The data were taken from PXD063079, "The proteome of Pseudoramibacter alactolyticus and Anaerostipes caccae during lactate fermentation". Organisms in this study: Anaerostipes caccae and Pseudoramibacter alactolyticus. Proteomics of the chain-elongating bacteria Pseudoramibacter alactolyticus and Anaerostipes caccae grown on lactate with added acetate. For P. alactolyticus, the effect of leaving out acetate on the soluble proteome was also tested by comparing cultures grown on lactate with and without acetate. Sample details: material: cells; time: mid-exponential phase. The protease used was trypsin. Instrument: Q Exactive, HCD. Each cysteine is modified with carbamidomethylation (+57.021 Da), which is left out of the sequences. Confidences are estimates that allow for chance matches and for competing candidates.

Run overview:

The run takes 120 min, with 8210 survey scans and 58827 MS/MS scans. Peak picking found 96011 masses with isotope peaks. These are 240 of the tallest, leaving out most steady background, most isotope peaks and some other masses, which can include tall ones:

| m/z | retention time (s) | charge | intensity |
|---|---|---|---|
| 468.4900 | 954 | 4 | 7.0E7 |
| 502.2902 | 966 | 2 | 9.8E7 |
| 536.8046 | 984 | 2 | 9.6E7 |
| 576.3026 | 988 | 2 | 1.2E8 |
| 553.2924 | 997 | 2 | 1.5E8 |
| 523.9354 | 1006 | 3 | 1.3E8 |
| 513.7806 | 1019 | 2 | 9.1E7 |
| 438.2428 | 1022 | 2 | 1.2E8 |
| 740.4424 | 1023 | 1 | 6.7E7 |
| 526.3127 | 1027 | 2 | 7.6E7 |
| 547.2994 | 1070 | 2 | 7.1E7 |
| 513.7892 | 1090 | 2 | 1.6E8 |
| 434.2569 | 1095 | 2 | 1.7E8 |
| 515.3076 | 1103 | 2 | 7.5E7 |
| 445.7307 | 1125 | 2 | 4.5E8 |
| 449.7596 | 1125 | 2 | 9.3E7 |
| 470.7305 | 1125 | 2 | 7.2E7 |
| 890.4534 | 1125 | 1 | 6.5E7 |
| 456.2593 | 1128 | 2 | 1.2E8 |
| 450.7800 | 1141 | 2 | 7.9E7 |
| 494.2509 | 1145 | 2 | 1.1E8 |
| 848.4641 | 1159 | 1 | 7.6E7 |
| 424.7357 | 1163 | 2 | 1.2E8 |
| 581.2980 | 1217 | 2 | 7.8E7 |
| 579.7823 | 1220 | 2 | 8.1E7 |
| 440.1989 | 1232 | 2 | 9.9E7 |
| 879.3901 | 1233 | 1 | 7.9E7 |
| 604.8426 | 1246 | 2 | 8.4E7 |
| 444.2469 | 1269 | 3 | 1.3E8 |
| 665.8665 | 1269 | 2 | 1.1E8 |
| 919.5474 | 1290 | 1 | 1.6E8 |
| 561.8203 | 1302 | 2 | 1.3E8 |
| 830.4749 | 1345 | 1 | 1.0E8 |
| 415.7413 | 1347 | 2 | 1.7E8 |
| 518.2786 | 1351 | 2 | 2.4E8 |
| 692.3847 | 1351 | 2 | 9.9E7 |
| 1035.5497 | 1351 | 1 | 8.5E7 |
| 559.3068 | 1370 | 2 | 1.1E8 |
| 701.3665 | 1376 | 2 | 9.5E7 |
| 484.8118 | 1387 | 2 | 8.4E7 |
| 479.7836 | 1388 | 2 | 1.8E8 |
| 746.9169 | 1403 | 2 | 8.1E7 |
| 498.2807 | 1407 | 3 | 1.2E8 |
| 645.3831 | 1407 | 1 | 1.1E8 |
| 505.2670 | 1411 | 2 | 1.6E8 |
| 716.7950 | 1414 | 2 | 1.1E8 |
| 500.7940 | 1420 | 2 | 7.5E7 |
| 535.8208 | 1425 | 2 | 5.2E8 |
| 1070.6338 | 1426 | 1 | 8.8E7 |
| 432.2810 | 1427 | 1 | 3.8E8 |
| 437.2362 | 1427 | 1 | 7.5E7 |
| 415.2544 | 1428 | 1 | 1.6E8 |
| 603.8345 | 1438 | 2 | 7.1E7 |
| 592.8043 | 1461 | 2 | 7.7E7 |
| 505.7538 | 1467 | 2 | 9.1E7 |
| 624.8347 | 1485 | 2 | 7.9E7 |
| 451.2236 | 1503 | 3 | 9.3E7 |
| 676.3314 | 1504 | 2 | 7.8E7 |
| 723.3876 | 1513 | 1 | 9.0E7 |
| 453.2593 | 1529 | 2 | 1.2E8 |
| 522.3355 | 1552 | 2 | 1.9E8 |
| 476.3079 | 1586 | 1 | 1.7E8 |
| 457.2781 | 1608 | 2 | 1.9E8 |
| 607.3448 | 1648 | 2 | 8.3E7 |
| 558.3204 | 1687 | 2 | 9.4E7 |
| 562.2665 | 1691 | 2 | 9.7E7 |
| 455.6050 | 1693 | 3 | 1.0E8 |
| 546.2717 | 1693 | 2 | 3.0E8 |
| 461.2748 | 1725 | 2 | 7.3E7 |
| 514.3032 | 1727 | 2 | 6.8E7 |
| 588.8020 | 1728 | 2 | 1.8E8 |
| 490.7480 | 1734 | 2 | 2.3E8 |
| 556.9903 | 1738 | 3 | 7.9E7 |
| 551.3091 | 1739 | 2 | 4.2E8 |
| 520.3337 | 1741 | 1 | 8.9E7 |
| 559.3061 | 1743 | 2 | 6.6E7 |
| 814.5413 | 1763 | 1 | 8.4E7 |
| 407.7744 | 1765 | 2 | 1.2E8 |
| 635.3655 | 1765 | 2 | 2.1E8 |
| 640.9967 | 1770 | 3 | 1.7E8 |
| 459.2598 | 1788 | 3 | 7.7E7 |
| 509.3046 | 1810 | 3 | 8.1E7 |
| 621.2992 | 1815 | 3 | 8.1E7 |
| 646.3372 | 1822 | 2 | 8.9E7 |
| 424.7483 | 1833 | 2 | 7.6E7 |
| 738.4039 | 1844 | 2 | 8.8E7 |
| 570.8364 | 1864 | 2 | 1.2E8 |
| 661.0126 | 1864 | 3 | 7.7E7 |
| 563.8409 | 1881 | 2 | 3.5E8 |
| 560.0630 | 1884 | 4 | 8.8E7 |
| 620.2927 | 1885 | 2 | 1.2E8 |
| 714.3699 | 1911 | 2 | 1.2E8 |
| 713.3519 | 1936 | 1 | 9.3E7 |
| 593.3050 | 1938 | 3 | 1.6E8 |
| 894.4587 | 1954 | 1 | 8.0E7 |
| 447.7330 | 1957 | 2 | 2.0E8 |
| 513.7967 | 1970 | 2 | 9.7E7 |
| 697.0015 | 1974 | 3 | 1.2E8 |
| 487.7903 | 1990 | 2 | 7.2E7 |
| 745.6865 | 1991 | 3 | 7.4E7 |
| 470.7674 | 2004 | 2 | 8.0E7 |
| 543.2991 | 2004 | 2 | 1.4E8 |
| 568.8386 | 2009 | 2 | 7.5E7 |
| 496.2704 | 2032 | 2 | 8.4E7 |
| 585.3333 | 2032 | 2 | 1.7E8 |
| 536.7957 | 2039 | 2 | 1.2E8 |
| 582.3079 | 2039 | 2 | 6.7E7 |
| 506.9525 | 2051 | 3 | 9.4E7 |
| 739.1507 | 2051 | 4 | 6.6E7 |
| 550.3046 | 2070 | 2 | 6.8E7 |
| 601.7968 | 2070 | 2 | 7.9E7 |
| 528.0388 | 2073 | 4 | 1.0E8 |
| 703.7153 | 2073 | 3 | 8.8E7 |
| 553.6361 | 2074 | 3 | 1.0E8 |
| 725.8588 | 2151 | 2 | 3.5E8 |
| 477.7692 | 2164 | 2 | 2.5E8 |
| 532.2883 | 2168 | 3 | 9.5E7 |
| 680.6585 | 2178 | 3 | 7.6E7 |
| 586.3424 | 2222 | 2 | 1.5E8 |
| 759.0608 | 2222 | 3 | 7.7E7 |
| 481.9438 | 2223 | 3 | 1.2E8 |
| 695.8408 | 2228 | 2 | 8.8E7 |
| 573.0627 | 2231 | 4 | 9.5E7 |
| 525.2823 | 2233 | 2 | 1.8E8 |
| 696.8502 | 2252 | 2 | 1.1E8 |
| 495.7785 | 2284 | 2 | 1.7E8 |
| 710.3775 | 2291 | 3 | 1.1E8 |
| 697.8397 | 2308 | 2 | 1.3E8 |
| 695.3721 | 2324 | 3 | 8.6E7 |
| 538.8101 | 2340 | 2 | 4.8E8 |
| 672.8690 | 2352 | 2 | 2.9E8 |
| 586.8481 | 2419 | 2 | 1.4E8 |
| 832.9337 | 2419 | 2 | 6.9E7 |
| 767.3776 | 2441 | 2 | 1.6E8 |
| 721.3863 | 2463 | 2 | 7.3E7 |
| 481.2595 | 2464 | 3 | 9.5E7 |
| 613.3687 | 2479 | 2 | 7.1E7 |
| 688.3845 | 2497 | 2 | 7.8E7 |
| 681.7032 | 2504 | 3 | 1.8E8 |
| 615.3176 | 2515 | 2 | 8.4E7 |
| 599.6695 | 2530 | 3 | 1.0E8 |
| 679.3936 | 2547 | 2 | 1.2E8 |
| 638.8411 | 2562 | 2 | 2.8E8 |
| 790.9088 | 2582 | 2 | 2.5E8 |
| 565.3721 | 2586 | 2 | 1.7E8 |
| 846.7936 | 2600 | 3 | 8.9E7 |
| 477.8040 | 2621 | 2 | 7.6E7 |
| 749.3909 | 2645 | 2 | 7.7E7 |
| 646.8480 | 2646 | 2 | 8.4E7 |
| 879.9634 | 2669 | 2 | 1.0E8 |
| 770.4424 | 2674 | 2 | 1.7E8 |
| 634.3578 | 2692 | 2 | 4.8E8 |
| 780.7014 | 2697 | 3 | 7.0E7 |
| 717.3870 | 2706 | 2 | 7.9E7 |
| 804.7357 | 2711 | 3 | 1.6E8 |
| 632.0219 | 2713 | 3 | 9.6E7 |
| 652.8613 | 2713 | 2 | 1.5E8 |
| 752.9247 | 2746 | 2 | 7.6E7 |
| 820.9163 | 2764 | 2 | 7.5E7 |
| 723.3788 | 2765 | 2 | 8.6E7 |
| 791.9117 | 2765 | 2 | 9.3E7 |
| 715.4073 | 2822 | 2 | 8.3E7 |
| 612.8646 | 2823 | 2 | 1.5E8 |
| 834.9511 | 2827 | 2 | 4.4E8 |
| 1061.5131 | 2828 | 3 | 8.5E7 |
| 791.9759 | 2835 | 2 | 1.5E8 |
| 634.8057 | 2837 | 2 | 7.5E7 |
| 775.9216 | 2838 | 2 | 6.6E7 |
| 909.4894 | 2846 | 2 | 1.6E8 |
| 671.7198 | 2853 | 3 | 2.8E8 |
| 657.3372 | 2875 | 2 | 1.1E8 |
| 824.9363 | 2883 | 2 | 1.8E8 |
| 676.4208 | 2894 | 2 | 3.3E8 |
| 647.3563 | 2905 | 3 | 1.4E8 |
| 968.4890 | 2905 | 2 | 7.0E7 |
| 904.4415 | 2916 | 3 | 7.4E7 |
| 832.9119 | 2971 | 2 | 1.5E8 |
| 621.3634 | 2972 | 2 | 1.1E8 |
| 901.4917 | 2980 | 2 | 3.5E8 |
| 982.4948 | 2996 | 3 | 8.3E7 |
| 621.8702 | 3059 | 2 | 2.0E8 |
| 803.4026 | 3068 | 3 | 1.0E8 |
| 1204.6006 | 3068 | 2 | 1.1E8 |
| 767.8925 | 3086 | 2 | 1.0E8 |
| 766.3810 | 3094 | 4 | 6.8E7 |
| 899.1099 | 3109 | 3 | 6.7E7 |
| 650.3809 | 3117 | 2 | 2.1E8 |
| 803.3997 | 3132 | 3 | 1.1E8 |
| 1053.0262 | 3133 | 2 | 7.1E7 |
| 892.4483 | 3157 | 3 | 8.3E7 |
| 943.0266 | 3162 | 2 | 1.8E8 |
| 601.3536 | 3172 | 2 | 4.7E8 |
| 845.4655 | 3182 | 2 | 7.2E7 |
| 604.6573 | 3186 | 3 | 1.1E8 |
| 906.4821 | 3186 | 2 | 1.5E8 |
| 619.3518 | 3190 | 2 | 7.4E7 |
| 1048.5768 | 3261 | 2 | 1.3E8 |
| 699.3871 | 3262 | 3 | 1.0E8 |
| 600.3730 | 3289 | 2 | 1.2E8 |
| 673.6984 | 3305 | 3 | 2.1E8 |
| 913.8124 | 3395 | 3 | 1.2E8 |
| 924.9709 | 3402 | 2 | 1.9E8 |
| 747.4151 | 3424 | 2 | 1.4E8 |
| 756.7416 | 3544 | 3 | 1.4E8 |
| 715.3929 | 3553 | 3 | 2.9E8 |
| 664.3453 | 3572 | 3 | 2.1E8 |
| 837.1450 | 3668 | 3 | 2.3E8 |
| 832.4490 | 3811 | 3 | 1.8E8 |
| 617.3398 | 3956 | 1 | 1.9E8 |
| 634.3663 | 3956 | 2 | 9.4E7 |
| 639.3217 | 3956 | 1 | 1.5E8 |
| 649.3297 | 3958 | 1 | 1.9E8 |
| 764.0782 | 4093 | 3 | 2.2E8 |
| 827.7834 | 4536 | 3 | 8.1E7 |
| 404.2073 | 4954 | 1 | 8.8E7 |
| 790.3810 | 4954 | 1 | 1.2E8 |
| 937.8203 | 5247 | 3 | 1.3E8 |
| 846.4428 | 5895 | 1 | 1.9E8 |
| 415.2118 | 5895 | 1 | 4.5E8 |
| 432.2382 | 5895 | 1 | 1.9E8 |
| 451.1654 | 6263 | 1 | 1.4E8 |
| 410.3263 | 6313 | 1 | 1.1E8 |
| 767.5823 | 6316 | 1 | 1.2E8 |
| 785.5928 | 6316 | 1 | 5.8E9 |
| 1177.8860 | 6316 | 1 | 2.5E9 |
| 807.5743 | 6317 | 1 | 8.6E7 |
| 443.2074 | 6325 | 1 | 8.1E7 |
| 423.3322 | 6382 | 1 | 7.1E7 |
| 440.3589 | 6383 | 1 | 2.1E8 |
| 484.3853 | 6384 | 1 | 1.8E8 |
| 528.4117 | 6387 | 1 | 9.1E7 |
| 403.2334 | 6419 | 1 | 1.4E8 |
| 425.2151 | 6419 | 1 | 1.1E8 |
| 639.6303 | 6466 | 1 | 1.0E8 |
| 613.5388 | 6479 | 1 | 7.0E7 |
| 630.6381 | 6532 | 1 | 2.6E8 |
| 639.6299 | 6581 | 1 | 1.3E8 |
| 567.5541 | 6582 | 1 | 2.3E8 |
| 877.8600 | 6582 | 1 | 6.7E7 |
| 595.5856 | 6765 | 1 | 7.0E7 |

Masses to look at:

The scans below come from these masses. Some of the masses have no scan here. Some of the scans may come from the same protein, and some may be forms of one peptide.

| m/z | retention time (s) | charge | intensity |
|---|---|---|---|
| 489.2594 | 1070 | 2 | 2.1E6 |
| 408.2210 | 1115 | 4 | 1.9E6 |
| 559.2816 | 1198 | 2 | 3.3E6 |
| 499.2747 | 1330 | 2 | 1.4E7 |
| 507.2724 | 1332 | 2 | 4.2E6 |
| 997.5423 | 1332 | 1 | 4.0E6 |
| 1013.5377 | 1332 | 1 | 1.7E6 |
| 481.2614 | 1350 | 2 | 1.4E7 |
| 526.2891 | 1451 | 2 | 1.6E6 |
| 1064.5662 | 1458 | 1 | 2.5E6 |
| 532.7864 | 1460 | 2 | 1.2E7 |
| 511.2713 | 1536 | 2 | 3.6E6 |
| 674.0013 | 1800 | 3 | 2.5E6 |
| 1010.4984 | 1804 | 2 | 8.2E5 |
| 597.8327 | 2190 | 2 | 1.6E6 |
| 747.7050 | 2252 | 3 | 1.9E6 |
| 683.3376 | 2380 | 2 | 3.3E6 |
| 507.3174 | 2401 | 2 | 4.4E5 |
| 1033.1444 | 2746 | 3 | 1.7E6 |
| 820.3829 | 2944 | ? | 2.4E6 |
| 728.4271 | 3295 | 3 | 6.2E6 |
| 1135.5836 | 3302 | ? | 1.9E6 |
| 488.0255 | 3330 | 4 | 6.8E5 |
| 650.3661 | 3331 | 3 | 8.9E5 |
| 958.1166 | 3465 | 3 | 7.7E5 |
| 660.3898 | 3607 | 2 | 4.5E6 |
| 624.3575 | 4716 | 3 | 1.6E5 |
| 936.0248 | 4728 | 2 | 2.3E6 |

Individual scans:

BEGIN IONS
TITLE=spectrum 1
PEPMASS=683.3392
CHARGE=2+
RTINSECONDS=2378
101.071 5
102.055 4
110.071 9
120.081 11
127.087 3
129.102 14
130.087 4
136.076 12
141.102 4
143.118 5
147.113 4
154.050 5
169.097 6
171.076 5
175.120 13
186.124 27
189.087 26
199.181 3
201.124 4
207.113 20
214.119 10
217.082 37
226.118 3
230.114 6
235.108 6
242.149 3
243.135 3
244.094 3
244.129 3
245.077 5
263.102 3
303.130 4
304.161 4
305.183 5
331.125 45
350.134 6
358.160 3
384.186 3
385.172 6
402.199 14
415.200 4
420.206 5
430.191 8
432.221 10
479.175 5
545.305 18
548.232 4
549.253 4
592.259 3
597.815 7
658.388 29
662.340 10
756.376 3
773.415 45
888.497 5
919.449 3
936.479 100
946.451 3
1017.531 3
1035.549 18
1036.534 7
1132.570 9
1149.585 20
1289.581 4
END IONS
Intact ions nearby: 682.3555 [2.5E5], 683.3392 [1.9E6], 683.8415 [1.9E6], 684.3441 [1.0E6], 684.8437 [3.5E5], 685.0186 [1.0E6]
Leading candidate: SENVYDILQER
Match probability: 99%
Other possibilities: none found
Protein: Tyrosine--tRNA ligase (tyrS, B0ME17, Anaerostipes caccae)
Fragment annotation:
175.120,y1
304.161,y2
432.221,y3
545.305,y4
658.388,y5
773.415,y6
936.479,y7
1035.549,y8
1149.585,y9
217.082,b2
331.125,b3
430.191,b4
919.449,y7-NH3
1017.531,y8-H2O
1132.570,y9-NH3
189.087,a2
303.130,a3
402.199,a4
186.124,int. NV-CO
214.119,int. NV
242.149,int. LQ
244.094,int. EN
101.071,imm(Q)
102.055,imm(E)
136.076,imm(Y)

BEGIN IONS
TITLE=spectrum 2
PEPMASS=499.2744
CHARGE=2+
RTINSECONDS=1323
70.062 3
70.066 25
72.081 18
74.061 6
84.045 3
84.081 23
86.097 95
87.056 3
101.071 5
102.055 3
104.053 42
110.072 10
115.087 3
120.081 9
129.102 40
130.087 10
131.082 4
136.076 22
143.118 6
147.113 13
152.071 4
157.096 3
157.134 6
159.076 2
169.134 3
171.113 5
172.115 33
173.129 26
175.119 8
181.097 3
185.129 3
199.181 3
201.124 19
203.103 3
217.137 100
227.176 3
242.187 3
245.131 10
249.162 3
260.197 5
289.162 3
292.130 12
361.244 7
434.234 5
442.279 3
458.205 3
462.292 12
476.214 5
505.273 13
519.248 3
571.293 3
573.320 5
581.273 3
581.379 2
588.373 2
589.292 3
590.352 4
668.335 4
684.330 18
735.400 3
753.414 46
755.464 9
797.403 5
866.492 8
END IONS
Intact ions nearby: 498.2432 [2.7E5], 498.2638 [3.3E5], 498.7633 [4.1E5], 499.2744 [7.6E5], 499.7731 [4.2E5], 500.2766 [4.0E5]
Leading candidate: MIYQTTIK
Match probability: 99%
Other possibilities: none found
Protein: PTS system, glucitol/sorbitol-specific, IIA component (ANACAC_00267, B0M9P5, Anaerostipes caccae)
Fragment annotation:
147.113,y1
260.197,y2
361.244,y3
462.292,y4
590.352,y5
753.414,y6
866.492,y7
245.131,b2
129.102,y1-H2O
130.087,y1-NH3
242.187,y2-H2O
573.320,y5-NH3
735.400,y6-H2O
217.137,a2
203.103,int. TT
292.130,int. YQ
74.061,imm(T)
84.045,imm(Q-NH3)
84.081,imm(K-NH3)
86.097,imm(L/I)
101.071,imm(Q)
104.053,imm(M)
136.076,imm(Y)

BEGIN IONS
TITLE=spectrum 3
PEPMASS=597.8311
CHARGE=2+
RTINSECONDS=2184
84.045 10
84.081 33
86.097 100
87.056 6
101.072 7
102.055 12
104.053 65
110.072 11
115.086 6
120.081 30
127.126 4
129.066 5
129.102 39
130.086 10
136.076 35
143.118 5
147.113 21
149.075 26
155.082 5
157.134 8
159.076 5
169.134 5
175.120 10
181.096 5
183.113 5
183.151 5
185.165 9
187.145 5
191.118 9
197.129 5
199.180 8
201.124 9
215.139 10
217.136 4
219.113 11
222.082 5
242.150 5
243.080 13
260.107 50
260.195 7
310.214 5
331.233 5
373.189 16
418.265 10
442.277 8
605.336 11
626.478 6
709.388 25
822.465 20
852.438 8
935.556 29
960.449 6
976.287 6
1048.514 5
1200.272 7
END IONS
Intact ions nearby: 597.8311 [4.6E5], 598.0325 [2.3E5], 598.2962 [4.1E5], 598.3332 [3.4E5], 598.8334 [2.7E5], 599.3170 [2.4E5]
Leading candidate: MQLLYQSALK
Match probability: 99%
Other possibilities: none found
Protein: RelA/SpoT domain protein (ANACAC_02585, B0MG75, Anaerostipes caccae)
Fragment annotation:
147.113,y1
260.195,y2
331.233,y3
418.265,y4
709.388,y6
822.465,y7
935.556,y8
260.107,b2
373.189,b3
129.102,y1-H2O
130.086,y1-NH3
243.080,b2-NH3
159.076,int. SA
242.150,int. QL
84.045,imm(Q-NH3)
84.081,imm(K-NH3)
86.097,imm(L/I)
101.072,imm(Q)
104.053,imm(M)
136.076,imm(Y)

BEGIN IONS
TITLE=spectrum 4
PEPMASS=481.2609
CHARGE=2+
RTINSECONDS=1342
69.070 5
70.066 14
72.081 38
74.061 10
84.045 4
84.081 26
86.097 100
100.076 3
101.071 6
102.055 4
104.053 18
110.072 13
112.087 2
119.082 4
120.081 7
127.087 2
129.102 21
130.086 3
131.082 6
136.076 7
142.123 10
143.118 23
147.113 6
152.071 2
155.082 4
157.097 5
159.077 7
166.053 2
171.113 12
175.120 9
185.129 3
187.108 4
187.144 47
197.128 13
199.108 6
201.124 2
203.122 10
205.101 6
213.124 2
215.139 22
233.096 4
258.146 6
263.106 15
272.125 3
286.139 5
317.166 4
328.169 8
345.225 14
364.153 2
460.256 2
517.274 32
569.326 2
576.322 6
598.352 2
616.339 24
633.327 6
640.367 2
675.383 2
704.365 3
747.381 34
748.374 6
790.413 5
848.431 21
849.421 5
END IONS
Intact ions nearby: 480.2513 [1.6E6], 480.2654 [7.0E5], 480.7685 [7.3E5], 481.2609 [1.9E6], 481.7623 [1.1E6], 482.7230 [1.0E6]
Leading candidate: ITMVGDVAR
Match probability: 99%
Other possibilities: none found
Protein: PTS system, glucitol/sorbitol-specific, IIA component (ANACAC_00267, B0M9P5, Anaerostipes caccae)
Fragment annotation:
175.120,y1
345.225,y3
460.256,y4
517.274,y5
616.339,y6
747.381,y7
848.431,y8
215.139,b2
197.128,b2-H2O
328.169,b3-H2O
187.144,a2
129.102,int. VG-CO
143.118,int. VA-CO
157.097,int. VG
171.113,int. VA
205.101,int. TM-CO
233.096,int. TM
272.125,int. VGD
286.139,int. DVA
72.081,imm(V)
74.061,imm(T)
86.097,imm(L/I)
104.053,imm(M)
112.087,imm(R-NH3)

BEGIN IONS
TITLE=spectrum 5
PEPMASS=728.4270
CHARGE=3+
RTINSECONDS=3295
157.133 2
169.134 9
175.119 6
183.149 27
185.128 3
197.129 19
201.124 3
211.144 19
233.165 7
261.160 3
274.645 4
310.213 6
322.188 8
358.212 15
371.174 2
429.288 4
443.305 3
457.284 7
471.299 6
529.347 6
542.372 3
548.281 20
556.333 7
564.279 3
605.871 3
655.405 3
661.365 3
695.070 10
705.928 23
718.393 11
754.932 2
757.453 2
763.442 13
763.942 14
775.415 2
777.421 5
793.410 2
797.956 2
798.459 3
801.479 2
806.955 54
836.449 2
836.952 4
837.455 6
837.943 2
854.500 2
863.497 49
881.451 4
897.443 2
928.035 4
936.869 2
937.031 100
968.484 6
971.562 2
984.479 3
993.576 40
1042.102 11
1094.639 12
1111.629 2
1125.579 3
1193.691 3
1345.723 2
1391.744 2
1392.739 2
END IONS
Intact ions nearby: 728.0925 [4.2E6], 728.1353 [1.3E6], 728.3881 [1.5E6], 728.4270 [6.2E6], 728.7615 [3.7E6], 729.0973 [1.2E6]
Leading candidate: VPIFLSDTVVPTRVEIQIR picked at isotope +1
Match probability: 99%
Other possibilities: none found
Protein: RelA/SpoT domain protein (ANACAC_02585, B0MG75, Anaerostipes caccae)
Fragment annotation:
175.119,y1
529.347,y4
757.453,y6
556.333,y9²⁺
605.871,y10²⁺
655.405,y11²⁺
705.928,y12²⁺
763.442,y13²⁺
806.955,y14²⁺
863.497,y15²⁺
937.031,y16²⁺
993.576,y17²⁺
1042.102,y18²⁺
695.070,y18³⁺
197.129,b2
310.213,b3
457.284,b4
1094.639,y9-NH3
1193.691,y10-NH3
754.932,y13-NH3²⁺
797.956,y14-H2O²⁺
854.500,y15-H2O²⁺
928.035,y16-H2O²⁺
169.134,a2
429.288,a4
183.149,int. PI-CO
201.124,int. LS
211.144,int. PI
233.165,int. IF-CO
261.160,int. IF
358.212,int. PIF
471.299,int. PIFL
763.942,y13²⁺ isotope
798.459,y14-H2O²⁺ isotope

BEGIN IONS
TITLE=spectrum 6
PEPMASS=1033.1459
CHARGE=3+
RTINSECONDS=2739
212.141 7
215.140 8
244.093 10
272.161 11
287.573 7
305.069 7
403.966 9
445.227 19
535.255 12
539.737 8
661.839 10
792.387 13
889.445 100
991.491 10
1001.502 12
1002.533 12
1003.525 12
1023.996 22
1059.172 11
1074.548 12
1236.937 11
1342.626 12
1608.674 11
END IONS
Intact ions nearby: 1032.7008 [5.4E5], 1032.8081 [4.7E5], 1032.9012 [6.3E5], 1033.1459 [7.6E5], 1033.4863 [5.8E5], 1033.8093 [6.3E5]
Leading candidate: ENLNNLGHVTYSFN[Deamidated]GSGECLPGSICVEK picked at isotope +1
Match probability: 65%
Other possibilities: ENLNNLGHVTYSFNGSGECLPGSICVEK picked at isotope +2 [20%]
Either deamidation, or the instrument picked a heavier isotope.
Protein: PTS system, glucitol/sorbitol-specific, IIA component (ANACAC_00267, B0M9P5, Anaerostipes caccae)
Fragment annotation (top candidate):
535.255,y4
792.387,y7
889.445,y8
445.227,y8²⁺
1002.533,y9
244.093,b2
991.491,b9
1342.626,b12
1074.548,b10-H2O

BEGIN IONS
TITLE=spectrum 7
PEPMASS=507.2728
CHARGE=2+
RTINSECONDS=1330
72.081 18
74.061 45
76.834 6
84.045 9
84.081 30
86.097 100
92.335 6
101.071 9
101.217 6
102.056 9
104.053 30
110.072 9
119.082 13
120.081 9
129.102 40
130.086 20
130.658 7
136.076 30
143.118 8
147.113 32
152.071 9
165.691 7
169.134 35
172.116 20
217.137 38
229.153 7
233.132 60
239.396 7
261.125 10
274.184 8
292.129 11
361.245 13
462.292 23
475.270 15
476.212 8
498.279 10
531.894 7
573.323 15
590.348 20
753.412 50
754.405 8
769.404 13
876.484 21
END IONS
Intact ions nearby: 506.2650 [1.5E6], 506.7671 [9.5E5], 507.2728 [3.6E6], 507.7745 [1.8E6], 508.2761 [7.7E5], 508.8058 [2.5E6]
Relative to scan 2, this peptide measures about 16.00 Da heavier. The peaks in common include scan 2's y1, y3, y4, y5 and y6. Shifted by that mass: that scan's b2 to 261.125.
Leading candidate: M[Oxidation]IYQTTIK
Match probability: 99%
Other possibilities: none found
Protein: PTS system, glucitol/sorbitol-specific, IIA component (ANACAC_00267, B0M9P5, Anaerostipes caccae)
Fragment annotation:
147.113,y1
361.245,y3
462.292,y4
590.348,y5
753.412,y6
261.125,b2
129.102,y1-H2O
130.086,y1-NH3
573.323,y5-NH3
233.132,a2
475.270,precursor-CH4SO²⁺
292.129,int. YQ
74.061,imm(T)
84.045,imm(Q-NH3)
84.081,imm(K-NH3)
86.097,imm(L/I)
101.071,imm(Q)
104.053,imm(M)
136.076,imm(Y)

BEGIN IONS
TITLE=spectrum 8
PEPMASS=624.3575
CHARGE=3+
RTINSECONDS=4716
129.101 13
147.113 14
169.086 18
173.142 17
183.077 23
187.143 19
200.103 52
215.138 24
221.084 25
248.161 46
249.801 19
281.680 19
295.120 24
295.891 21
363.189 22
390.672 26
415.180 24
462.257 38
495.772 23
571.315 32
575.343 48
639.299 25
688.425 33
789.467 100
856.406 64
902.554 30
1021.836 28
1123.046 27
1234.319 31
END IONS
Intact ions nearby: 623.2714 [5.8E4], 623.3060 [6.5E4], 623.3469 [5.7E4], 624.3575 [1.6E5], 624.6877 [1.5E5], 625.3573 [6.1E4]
Leading candidate: AQLEEGLDILTLLVDTK
Match probability: 90%
Other possibilities: none found
Protein: Tyrosine--tRNA ligase (tyrS, B0ME17, Anaerostipes caccae)
Fragment annotation:
147.113,y1
248.161,y2
363.189,y3
462.257,y4
575.343,y5
688.425,y6
789.467,y7
902.554,y8
200.103,b2
856.406,b8
129.101,y1-H2O
183.077,b2-NH3
187.143,int. LT-CO
215.138,int. LT
415.180,int. EGLD

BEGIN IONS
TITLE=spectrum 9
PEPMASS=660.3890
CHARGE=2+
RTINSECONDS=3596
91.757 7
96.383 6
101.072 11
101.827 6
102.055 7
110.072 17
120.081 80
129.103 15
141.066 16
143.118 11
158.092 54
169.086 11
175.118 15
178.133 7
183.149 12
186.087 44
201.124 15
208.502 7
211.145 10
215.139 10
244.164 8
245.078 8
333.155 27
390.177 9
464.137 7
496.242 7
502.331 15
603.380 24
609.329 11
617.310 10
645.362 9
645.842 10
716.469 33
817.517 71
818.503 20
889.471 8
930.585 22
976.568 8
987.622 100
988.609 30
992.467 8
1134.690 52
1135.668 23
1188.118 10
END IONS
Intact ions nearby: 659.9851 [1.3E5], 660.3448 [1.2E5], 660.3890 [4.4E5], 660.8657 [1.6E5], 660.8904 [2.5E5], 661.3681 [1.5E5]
Leading candidate: NAFGLTLTLLTR
Match probability: 99%
Other possibilities: none found
Protein: Tyrosine--tRNA ligase (tyrS, B0ME17, Anaerostipes caccae)
Fragment annotation:
175.118,y1
502.331,y4
603.380,y5
716.469,y6
817.517,y7
930.585,y8
987.622,y9
1134.690,y10
186.087,b2
333.155,b3
390.177,b4
158.092,a2
215.139,int. LT
120.081,imm(F)

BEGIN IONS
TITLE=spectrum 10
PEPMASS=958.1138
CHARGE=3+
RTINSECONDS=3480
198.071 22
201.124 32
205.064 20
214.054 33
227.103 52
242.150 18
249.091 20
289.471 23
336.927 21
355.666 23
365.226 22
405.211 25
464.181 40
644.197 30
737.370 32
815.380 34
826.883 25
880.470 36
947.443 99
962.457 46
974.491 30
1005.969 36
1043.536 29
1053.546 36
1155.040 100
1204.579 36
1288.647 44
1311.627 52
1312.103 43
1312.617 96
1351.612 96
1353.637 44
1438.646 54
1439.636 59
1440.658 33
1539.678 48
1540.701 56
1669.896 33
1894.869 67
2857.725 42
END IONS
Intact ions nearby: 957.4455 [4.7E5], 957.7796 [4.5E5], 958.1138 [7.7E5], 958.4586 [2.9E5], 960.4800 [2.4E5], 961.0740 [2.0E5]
Leading candidate: TM[Oxidation]SGAVWLDPEKTSPYEFYQYWR picked at isotope +2
Match probability: 90%
Other possibilities: none found
Protein: Tyrosine--tRNA ligase (tyrS, B0ME17, Anaerostipes caccae)
Fragment annotation:
815.380,y5
962.457,y6
1351.612,y9
1438.646,y10
1539.678,y11
947.443,y14²⁺
1311.627,y21²⁺
249.091,b2
464.181,b5

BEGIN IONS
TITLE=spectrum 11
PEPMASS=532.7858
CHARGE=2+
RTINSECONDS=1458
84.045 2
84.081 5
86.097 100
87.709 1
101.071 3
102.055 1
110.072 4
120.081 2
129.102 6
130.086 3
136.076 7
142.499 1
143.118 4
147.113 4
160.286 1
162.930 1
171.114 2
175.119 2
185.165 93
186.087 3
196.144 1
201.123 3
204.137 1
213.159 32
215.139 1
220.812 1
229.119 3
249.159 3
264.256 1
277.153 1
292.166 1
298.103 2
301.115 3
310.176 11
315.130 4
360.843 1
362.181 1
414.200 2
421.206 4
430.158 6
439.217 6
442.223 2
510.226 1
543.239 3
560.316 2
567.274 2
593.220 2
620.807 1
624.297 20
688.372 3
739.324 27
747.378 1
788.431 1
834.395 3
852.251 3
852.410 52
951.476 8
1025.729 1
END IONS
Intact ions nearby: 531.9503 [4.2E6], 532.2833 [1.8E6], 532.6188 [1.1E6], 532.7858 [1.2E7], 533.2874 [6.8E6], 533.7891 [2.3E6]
Leading candidate: LVIDGQEYK
Match probability: 99%
Other possibilities: none found
Protein: PTS system, glucitol/sorbitol-specific, IIA component (ANACAC_00267, B0M9P5, Anaerostipes caccae)
Fragment annotation:
147.113,y1
310.176,y2
439.217,y3
567.274,y4
624.297,y5
739.324,y6
852.410,y7
951.476,y8
213.159,b2
129.102,y1-H2O
130.086,y1-NH3
292.166,y2-H2O
421.206,y3-H2O
834.395,y7-H2O
185.165,a2
186.087,int. GQ
201.123,int. ID-CO
229.119,int. ID
301.115,int. DGQ
315.130,int. GQE
414.200,int. IDGQ
430.158,int. DGQE
84.045,imm(E-H2O)
84.081,imm(K-NH3)
86.097,imm(L/I)
101.071,imm(Q)
102.055,imm(E)
136.076,imm(Y)

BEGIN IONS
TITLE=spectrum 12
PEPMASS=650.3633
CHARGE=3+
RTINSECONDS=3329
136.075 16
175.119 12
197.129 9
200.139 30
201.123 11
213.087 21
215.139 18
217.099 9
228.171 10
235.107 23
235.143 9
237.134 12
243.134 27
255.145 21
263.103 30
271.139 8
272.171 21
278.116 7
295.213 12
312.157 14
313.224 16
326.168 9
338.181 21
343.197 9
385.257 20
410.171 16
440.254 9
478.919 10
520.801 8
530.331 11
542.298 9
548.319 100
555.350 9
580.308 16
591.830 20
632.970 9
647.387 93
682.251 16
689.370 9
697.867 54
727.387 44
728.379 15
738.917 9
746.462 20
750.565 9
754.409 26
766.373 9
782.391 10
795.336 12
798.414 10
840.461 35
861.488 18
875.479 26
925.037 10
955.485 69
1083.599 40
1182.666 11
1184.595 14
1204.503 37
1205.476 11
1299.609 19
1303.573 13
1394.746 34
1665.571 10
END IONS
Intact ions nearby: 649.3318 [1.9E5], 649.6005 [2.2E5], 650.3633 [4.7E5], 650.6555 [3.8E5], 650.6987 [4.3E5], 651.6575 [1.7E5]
Leading candidate: AKIELPDVKDIFLEYR
Match probability: 99%
Other possibilities: none found
Protein: RelA/SpoT domain protein (ANACAC_02585, B0MG75, Anaerostipes caccae)
Fragment annotation:
175.119,y1
338.181,y2
580.308,y4
727.387,y5
840.461,y6
955.485,y7
1083.599,y8
542.298,y8²⁺
1182.666,y9
591.830,y9²⁺
1394.746,y11
697.867,y11²⁺
754.409,y12²⁺
875.479,y14²⁺
200.139,b2
313.224,b3
555.350,b5
295.213,b3-H2O
312.157,int. PDV
326.168,int. LPD
343.197,int. DVK
136.075,imm(Y)

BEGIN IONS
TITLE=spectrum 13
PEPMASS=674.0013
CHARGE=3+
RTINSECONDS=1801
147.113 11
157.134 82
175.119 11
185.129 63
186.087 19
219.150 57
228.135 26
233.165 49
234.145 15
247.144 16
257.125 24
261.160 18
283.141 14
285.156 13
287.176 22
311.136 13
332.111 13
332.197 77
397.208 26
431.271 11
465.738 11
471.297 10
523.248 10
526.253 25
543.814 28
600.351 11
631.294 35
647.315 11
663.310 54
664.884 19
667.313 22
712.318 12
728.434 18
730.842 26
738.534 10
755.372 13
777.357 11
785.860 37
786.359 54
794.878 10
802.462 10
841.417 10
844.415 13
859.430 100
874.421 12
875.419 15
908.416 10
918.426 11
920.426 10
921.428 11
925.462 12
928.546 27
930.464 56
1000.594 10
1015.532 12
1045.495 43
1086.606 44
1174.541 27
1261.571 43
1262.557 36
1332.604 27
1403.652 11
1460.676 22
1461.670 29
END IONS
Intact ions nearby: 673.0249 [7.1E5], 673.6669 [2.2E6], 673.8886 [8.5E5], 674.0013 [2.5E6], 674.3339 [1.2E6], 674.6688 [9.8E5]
Leading candidate: ALFVQGAASEDAPVHEYSK picked at isotope +1
Match probability: 99%
Other possibilities: none found
Protein: Tyrosine--tRNA ligase (tyrS, B0ME17, Anaerostipes caccae)
Fragment annotation:
147.113,y1
234.145,y2
397.208,y3
526.253,y4
663.310,y5
859.430,y7
930.464,y8
465.738,y8²⁺
1045.495,y9
523.248,y9²⁺
1174.541,y10
1261.571,y11
631.294,y11²⁺
1332.604,y12
1403.652,y13
1460.676,y14
730.842,y14²⁺
794.878,y15²⁺
185.129,b2
332.197,b3
431.271,b4
841.417,y7-H2O
785.860,y15-H2O²⁺
786.359,y15-NH3²⁺
157.134,a2
186.087,int. QG
219.150,int. FV-CO
228.135,int. VQ
233.165,int. LF-CO
247.144,int. FV
257.125,int. QGA
261.160,int. LF
285.156,int. VQG
332.111,int. SED
1461.670,y14 isotope

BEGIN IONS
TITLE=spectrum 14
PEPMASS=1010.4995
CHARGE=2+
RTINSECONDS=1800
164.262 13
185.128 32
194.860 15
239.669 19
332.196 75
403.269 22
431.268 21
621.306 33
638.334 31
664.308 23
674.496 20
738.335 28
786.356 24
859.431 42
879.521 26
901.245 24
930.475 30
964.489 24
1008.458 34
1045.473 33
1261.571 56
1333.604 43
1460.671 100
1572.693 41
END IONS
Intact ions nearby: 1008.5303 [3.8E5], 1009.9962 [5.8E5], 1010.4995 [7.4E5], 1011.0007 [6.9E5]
Leading candidate: ALFVQGAASEDAPVHEYSK picked at isotope +1
Match probability: 90%
Other possibilities: none found
Protein: Tyrosine--tRNA ligase (tyrS, B0ME17, Anaerostipes caccae)
Fragment annotation:
859.431,y7
930.475,y8
1261.571,y11
1460.671,y14
185.128,b2
332.196,b3
431.268,b4
786.356,y15-NH3²⁺
403.269,a4

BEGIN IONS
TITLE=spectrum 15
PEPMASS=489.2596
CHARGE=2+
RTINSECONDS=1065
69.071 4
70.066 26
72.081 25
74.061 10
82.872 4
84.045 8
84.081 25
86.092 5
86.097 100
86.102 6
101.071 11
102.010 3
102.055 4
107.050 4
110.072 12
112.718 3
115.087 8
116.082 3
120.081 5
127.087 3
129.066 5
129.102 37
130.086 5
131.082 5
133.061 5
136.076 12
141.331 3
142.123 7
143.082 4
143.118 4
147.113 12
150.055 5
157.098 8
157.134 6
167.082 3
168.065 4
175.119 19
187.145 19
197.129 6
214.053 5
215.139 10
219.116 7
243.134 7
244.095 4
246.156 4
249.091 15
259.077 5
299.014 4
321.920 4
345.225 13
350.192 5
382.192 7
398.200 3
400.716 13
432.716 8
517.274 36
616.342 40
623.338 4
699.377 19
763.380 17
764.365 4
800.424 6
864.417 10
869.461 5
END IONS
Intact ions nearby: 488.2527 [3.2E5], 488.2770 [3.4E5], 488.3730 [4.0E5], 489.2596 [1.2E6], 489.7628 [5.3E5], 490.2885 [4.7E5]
Relative to scan 4, this peptide measures about 16.00 Da heavier. The peaks in common include that scan's b2, y1, y3, y5 and y6. Shifted by that mass: scan 4's y7 to 763.380.
Leading candidate: ITM[Oxidation]VGDVAR
Match probability: 99%
Other possibilities: none found
Protein: PTS system, glucitol/sorbitol-specific, IIA component (ANACAC_00267, B0M9P5, Anaerostipes caccae)
Fragment annotation:
175.119,y1
246.156,y2
345.225,y3
517.274,y5
616.342,y6
763.380,y7
382.192,y7²⁺
432.716,y8²⁺
215.139,b2
699.377,y7-CH4SO
350.192,y7-CH4SO²⁺
800.424,y8-CH4SO
400.716,y8-CH4SO²⁺
197.129,b2-H2O
187.145,a2
129.102,int. VG-CO
157.098,int. VG
249.091,int. TM[Oxidation]
72.081,imm(V)
74.061,imm(T)
86.097,imm(L/I)

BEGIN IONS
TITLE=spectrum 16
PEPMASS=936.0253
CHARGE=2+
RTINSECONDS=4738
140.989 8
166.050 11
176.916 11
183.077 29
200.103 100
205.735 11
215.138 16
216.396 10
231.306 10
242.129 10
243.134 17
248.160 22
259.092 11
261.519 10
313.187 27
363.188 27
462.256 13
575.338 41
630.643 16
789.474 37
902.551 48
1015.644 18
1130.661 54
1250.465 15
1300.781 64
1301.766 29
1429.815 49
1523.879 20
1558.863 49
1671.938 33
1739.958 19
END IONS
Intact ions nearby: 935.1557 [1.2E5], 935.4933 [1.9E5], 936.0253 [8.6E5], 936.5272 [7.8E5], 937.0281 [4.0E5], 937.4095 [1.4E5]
Same neutral mass as scan 8, in a different charge state and at about the same time. The peaks in common include that scan's b2, y2, y3, y4, y5, y7 and y8.
Leading candidate: AQLEEGLDILTLLVDTK
Match probability: 99%
Other possibilities: none found
Protein: Tyrosine--tRNA ligase (tyrS, B0ME17, Anaerostipes caccae)
Fragment annotation:
248.160,y2
363.188,y3
462.256,y4
575.338,y5
789.474,y7
902.551,y8
1015.644,y9
1130.661,y10
1300.781,y12
1429.815,y13
1558.863,y14
1671.938,y15
200.103,b2
313.187,b3
183.077,b2-NH3
215.138,int. LT
243.134,int. LE
259.092,int. EE

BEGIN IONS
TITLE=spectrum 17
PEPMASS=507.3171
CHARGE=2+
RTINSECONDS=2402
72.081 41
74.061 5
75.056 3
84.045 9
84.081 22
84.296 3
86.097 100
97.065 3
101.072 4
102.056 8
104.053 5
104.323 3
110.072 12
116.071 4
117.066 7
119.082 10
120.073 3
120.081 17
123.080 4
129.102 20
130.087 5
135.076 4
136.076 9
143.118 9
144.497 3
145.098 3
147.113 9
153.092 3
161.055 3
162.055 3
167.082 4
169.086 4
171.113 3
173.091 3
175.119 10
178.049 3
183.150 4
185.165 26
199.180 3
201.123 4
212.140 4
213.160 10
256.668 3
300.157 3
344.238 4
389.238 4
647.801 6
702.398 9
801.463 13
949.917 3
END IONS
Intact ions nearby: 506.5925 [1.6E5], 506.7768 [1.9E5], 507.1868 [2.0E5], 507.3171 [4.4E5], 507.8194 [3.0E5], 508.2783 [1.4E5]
Leading candidate: IVVAELLEK
Match probability: 90%
Other possibilities: none found
Protein: Acetolactate synthase (ilvB, E6MJA5, Pseudoramibacter alactolyticus)
Fragment annotation:
147.113,y1
389.238,y3
702.398,y6
801.463,y7
213.160,b2
129.102,y1-H2O
130.087,y1-NH3
185.165,a2
143.118,int. VA-CO
171.113,int. VA
72.081,imm(V)
84.045,imm(E-H2O)
84.081,imm(K-NH3)
86.097,imm(L/I)
102.056,imm(E)

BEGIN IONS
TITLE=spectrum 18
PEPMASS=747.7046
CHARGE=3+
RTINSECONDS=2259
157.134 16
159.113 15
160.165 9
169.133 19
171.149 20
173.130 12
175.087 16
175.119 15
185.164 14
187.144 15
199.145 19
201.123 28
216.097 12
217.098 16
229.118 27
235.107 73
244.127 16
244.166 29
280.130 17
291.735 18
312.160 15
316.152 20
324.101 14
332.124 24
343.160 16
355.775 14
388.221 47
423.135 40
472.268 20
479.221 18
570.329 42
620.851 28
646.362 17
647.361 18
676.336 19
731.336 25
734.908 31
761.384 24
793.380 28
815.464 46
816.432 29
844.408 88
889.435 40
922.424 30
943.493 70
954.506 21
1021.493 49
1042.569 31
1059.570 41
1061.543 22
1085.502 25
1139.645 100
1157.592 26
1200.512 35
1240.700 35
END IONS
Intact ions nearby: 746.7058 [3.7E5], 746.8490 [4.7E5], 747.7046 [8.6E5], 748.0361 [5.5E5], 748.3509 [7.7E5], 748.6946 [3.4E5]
Leading candidate: DFCYSVEVTPVQGEIKPGSK picked at isotope +1
Match probability: 90%
Other possibilities: none found
Protein: PTS system, glucitol/sorbitol-specific, IIA component (ANACAC_00267, B0M9P5, Anaerostipes caccae)
Fragment annotation:
388.221,y4
815.464,y8
472.268,y9²⁺
1139.645,y11
570.329,y11²⁺
1240.700,y12
620.851,y12²⁺
734.908,y14²⁺
423.135,b3
235.107,a2
316.152,int. SVE

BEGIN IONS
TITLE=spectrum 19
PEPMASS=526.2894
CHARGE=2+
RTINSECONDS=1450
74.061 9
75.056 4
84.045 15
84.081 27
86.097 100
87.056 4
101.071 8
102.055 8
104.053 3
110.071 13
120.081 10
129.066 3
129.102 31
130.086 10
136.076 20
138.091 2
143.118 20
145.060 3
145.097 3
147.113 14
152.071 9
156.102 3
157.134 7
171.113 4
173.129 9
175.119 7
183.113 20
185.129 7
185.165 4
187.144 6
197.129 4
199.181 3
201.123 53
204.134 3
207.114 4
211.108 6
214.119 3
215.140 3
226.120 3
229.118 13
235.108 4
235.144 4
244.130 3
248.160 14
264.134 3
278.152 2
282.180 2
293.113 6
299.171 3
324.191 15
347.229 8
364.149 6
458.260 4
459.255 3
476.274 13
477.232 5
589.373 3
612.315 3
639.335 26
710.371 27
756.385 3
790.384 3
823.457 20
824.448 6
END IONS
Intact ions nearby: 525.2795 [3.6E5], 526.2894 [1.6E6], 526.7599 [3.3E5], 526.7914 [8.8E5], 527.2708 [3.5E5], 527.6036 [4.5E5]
Leading candidate: EVLAYEVTK
Match probability: 99%
Other possibilities: none found
Protein: Tyrosine--tRNA ligase (tyrS, B0ME17, Anaerostipes caccae)
Fragment annotation:
147.113,y1
248.160,y2
347.229,y3
476.274,y4
639.335,y5
710.371,y6
823.457,y7
229.118,b2
129.102,y1-H2O
130.086,y1-NH3
458.260,y4-H2O
211.108,b2-H2O
324.191,b3-H2O
102.055,a1
201.123,a2
157.134,int. LA-CO
185.129,int. LA
207.114,int. AY-CO
235.108,int. AY
293.113,int. YE
364.149,int. AYE
477.232,int. LAYE
74.061,imm(T)
84.045,imm(E-H2O)
84.081,imm(K-NH3)
86.097,imm(L/I)
136.076,imm(Y)

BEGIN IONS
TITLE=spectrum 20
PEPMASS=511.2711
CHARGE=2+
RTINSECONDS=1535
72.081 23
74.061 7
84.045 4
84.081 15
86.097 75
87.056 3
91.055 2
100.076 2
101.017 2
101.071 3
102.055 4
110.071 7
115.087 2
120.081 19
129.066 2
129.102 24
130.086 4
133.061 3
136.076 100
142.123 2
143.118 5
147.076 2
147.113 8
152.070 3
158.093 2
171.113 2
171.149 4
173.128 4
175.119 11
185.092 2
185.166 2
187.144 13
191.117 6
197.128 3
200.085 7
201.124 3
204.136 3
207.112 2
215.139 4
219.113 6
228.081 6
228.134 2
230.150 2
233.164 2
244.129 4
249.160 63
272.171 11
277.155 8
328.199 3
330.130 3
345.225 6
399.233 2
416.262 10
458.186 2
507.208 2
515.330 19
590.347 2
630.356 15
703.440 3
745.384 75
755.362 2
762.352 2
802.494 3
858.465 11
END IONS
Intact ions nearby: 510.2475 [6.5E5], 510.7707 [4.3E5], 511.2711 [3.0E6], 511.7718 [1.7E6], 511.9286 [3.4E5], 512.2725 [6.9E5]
Leading candidate: YIDDVAGIR
Match probability: 99%
Other possibilities: none found
Protein: RelA/SpoT domain protein (ANACAC_02585, B0MG75, Anaerostipes caccae)
Fragment annotation:
175.119,y1
345.225,y3
416.262,y4
515.330,y5
630.356,y6
745.384,y7
858.465,y8
277.155,b2
507.208,b4
158.093,y1-NH3
328.199,y3-NH3
399.233,y4-NH3
249.160,a2
101.071,int. AG-CO
129.066,int. AG
143.118,int. VA-CO
171.113,int. VA
228.134,int. VAG
330.130,int. DDV
72.081,imm(V)
86.097,imm(L/I)
136.076,imm(Y)

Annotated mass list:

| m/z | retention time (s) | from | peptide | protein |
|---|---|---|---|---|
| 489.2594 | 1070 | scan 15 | ITM[Oxidation]VGDVAR | PTS system, glucitol/sorbitol-specific, IIA component (B0M9P5) |
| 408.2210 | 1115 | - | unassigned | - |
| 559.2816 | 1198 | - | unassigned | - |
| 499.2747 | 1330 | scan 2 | MIYQTTIK | PTS system, glucitol/sorbitol-specific, IIA component (B0M9P5) |
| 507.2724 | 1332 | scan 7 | M[Oxidation]IYQTTIK | PTS system, glucitol/sorbitol-specific, IIA component (B0M9P5) |
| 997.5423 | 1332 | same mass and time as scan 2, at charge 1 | MIYQTTIK | PTS system, glucitol/sorbitol-specific, IIA component (B0M9P5) |
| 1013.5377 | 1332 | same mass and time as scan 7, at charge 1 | M[Oxidation]IYQTTIK | PTS system, glucitol/sorbitol-specific, IIA component (B0M9P5) |
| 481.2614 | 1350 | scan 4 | ITMVGDVAR | PTS system, glucitol/sorbitol-specific, IIA component (B0M9P5) |
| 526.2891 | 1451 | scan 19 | EVLAYEVTK | tyrS |
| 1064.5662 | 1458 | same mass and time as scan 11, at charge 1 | LVIDGQEYK | PTS system, glucitol/sorbitol-specific, IIA component (B0M9P5) |
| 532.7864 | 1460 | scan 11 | LVIDGQEYK | PTS system, glucitol/sorbitol-specific, IIA component (B0M9P5) |
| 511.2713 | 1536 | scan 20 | YIDDVAGIR | RelA/SpoT domain protein (B0MG75) |
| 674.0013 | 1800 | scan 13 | ALFVQGAASEDAPVHEYSK picked at isotope +1 | tyrS |
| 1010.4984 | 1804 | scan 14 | ALFVQGAASEDAPVHEYSK picked at isotope +1 | tyrS |
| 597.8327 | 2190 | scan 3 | MQLLYQSALK | RelA/SpoT domain protein (B0MG75) |
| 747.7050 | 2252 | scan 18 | DFCYSVEVTPVQGEIKPGSK picked at isotope +1 | PTS system, glucitol/sorbitol-specific, IIA component (B0M9P5) |
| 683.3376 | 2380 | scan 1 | SENVYDILQER | tyrS |
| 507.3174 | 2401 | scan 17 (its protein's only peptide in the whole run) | IVVAELLEK | ilvB (rests on one peptide) |
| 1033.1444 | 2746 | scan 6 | ENLNNLGHVTYSFN[Deamidated]GSGECLPGSICVEK picked at isotope +1 (uncertain) | PTS system, glucitol/sorbitol-specific, IIA component (B0M9P5) |
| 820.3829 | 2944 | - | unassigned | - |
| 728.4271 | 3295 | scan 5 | VPIFLSDTVVPTRVEIQIR picked at isotope +1 | RelA/SpoT domain protein (B0MG75) |
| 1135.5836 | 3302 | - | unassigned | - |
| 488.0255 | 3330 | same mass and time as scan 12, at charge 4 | AKIELPDVKDIFLEYR | RelA/SpoT domain protein (B0MG75) |
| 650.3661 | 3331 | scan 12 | AKIELPDVKDIFLEYR | RelA/SpoT domain protein (B0MG75) |
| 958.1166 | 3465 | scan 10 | TM[Oxidation]SGAVWLDPEKTSPYEFYQYWR picked at isotope +2 | tyrS |
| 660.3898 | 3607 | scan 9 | NAFGLTLTLLTR | tyrS |
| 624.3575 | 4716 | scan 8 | AQLEEGLDILTLLVDTK | tyrS |
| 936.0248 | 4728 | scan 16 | AQLEEGLDILTLLVDTK | tyrS |

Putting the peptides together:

- Scans 1, 8, 9, 10, 13, 14, 16 and 19: 6 peptides of Tyrosine--tRNA ligase (tyrS, B0ME17, Anaerostipes caccae). These scans cover residues 2-12, 212-223, 232-254, 292-300 and 317-352 of its 410 residues.
- Scans 2, 4, 6, 7, 11, 15 and 18: 5 peptides of PTS system, glucitol/sorbitol-specific, IIA component (ANACAC_00267, B0M9P5, Anaerostipes caccae). These scans cover residues 1-8 and 36-101 of its 117 residues.
- Scans 3, 5, 12 and 20: 4 peptides of RelA/SpoT domain protein (ANACAC_02585, B0MG75, Anaerostipes caccae). These scans cover residues 2-17, 19-28, 82-90 and 138-156 of its 217 residues.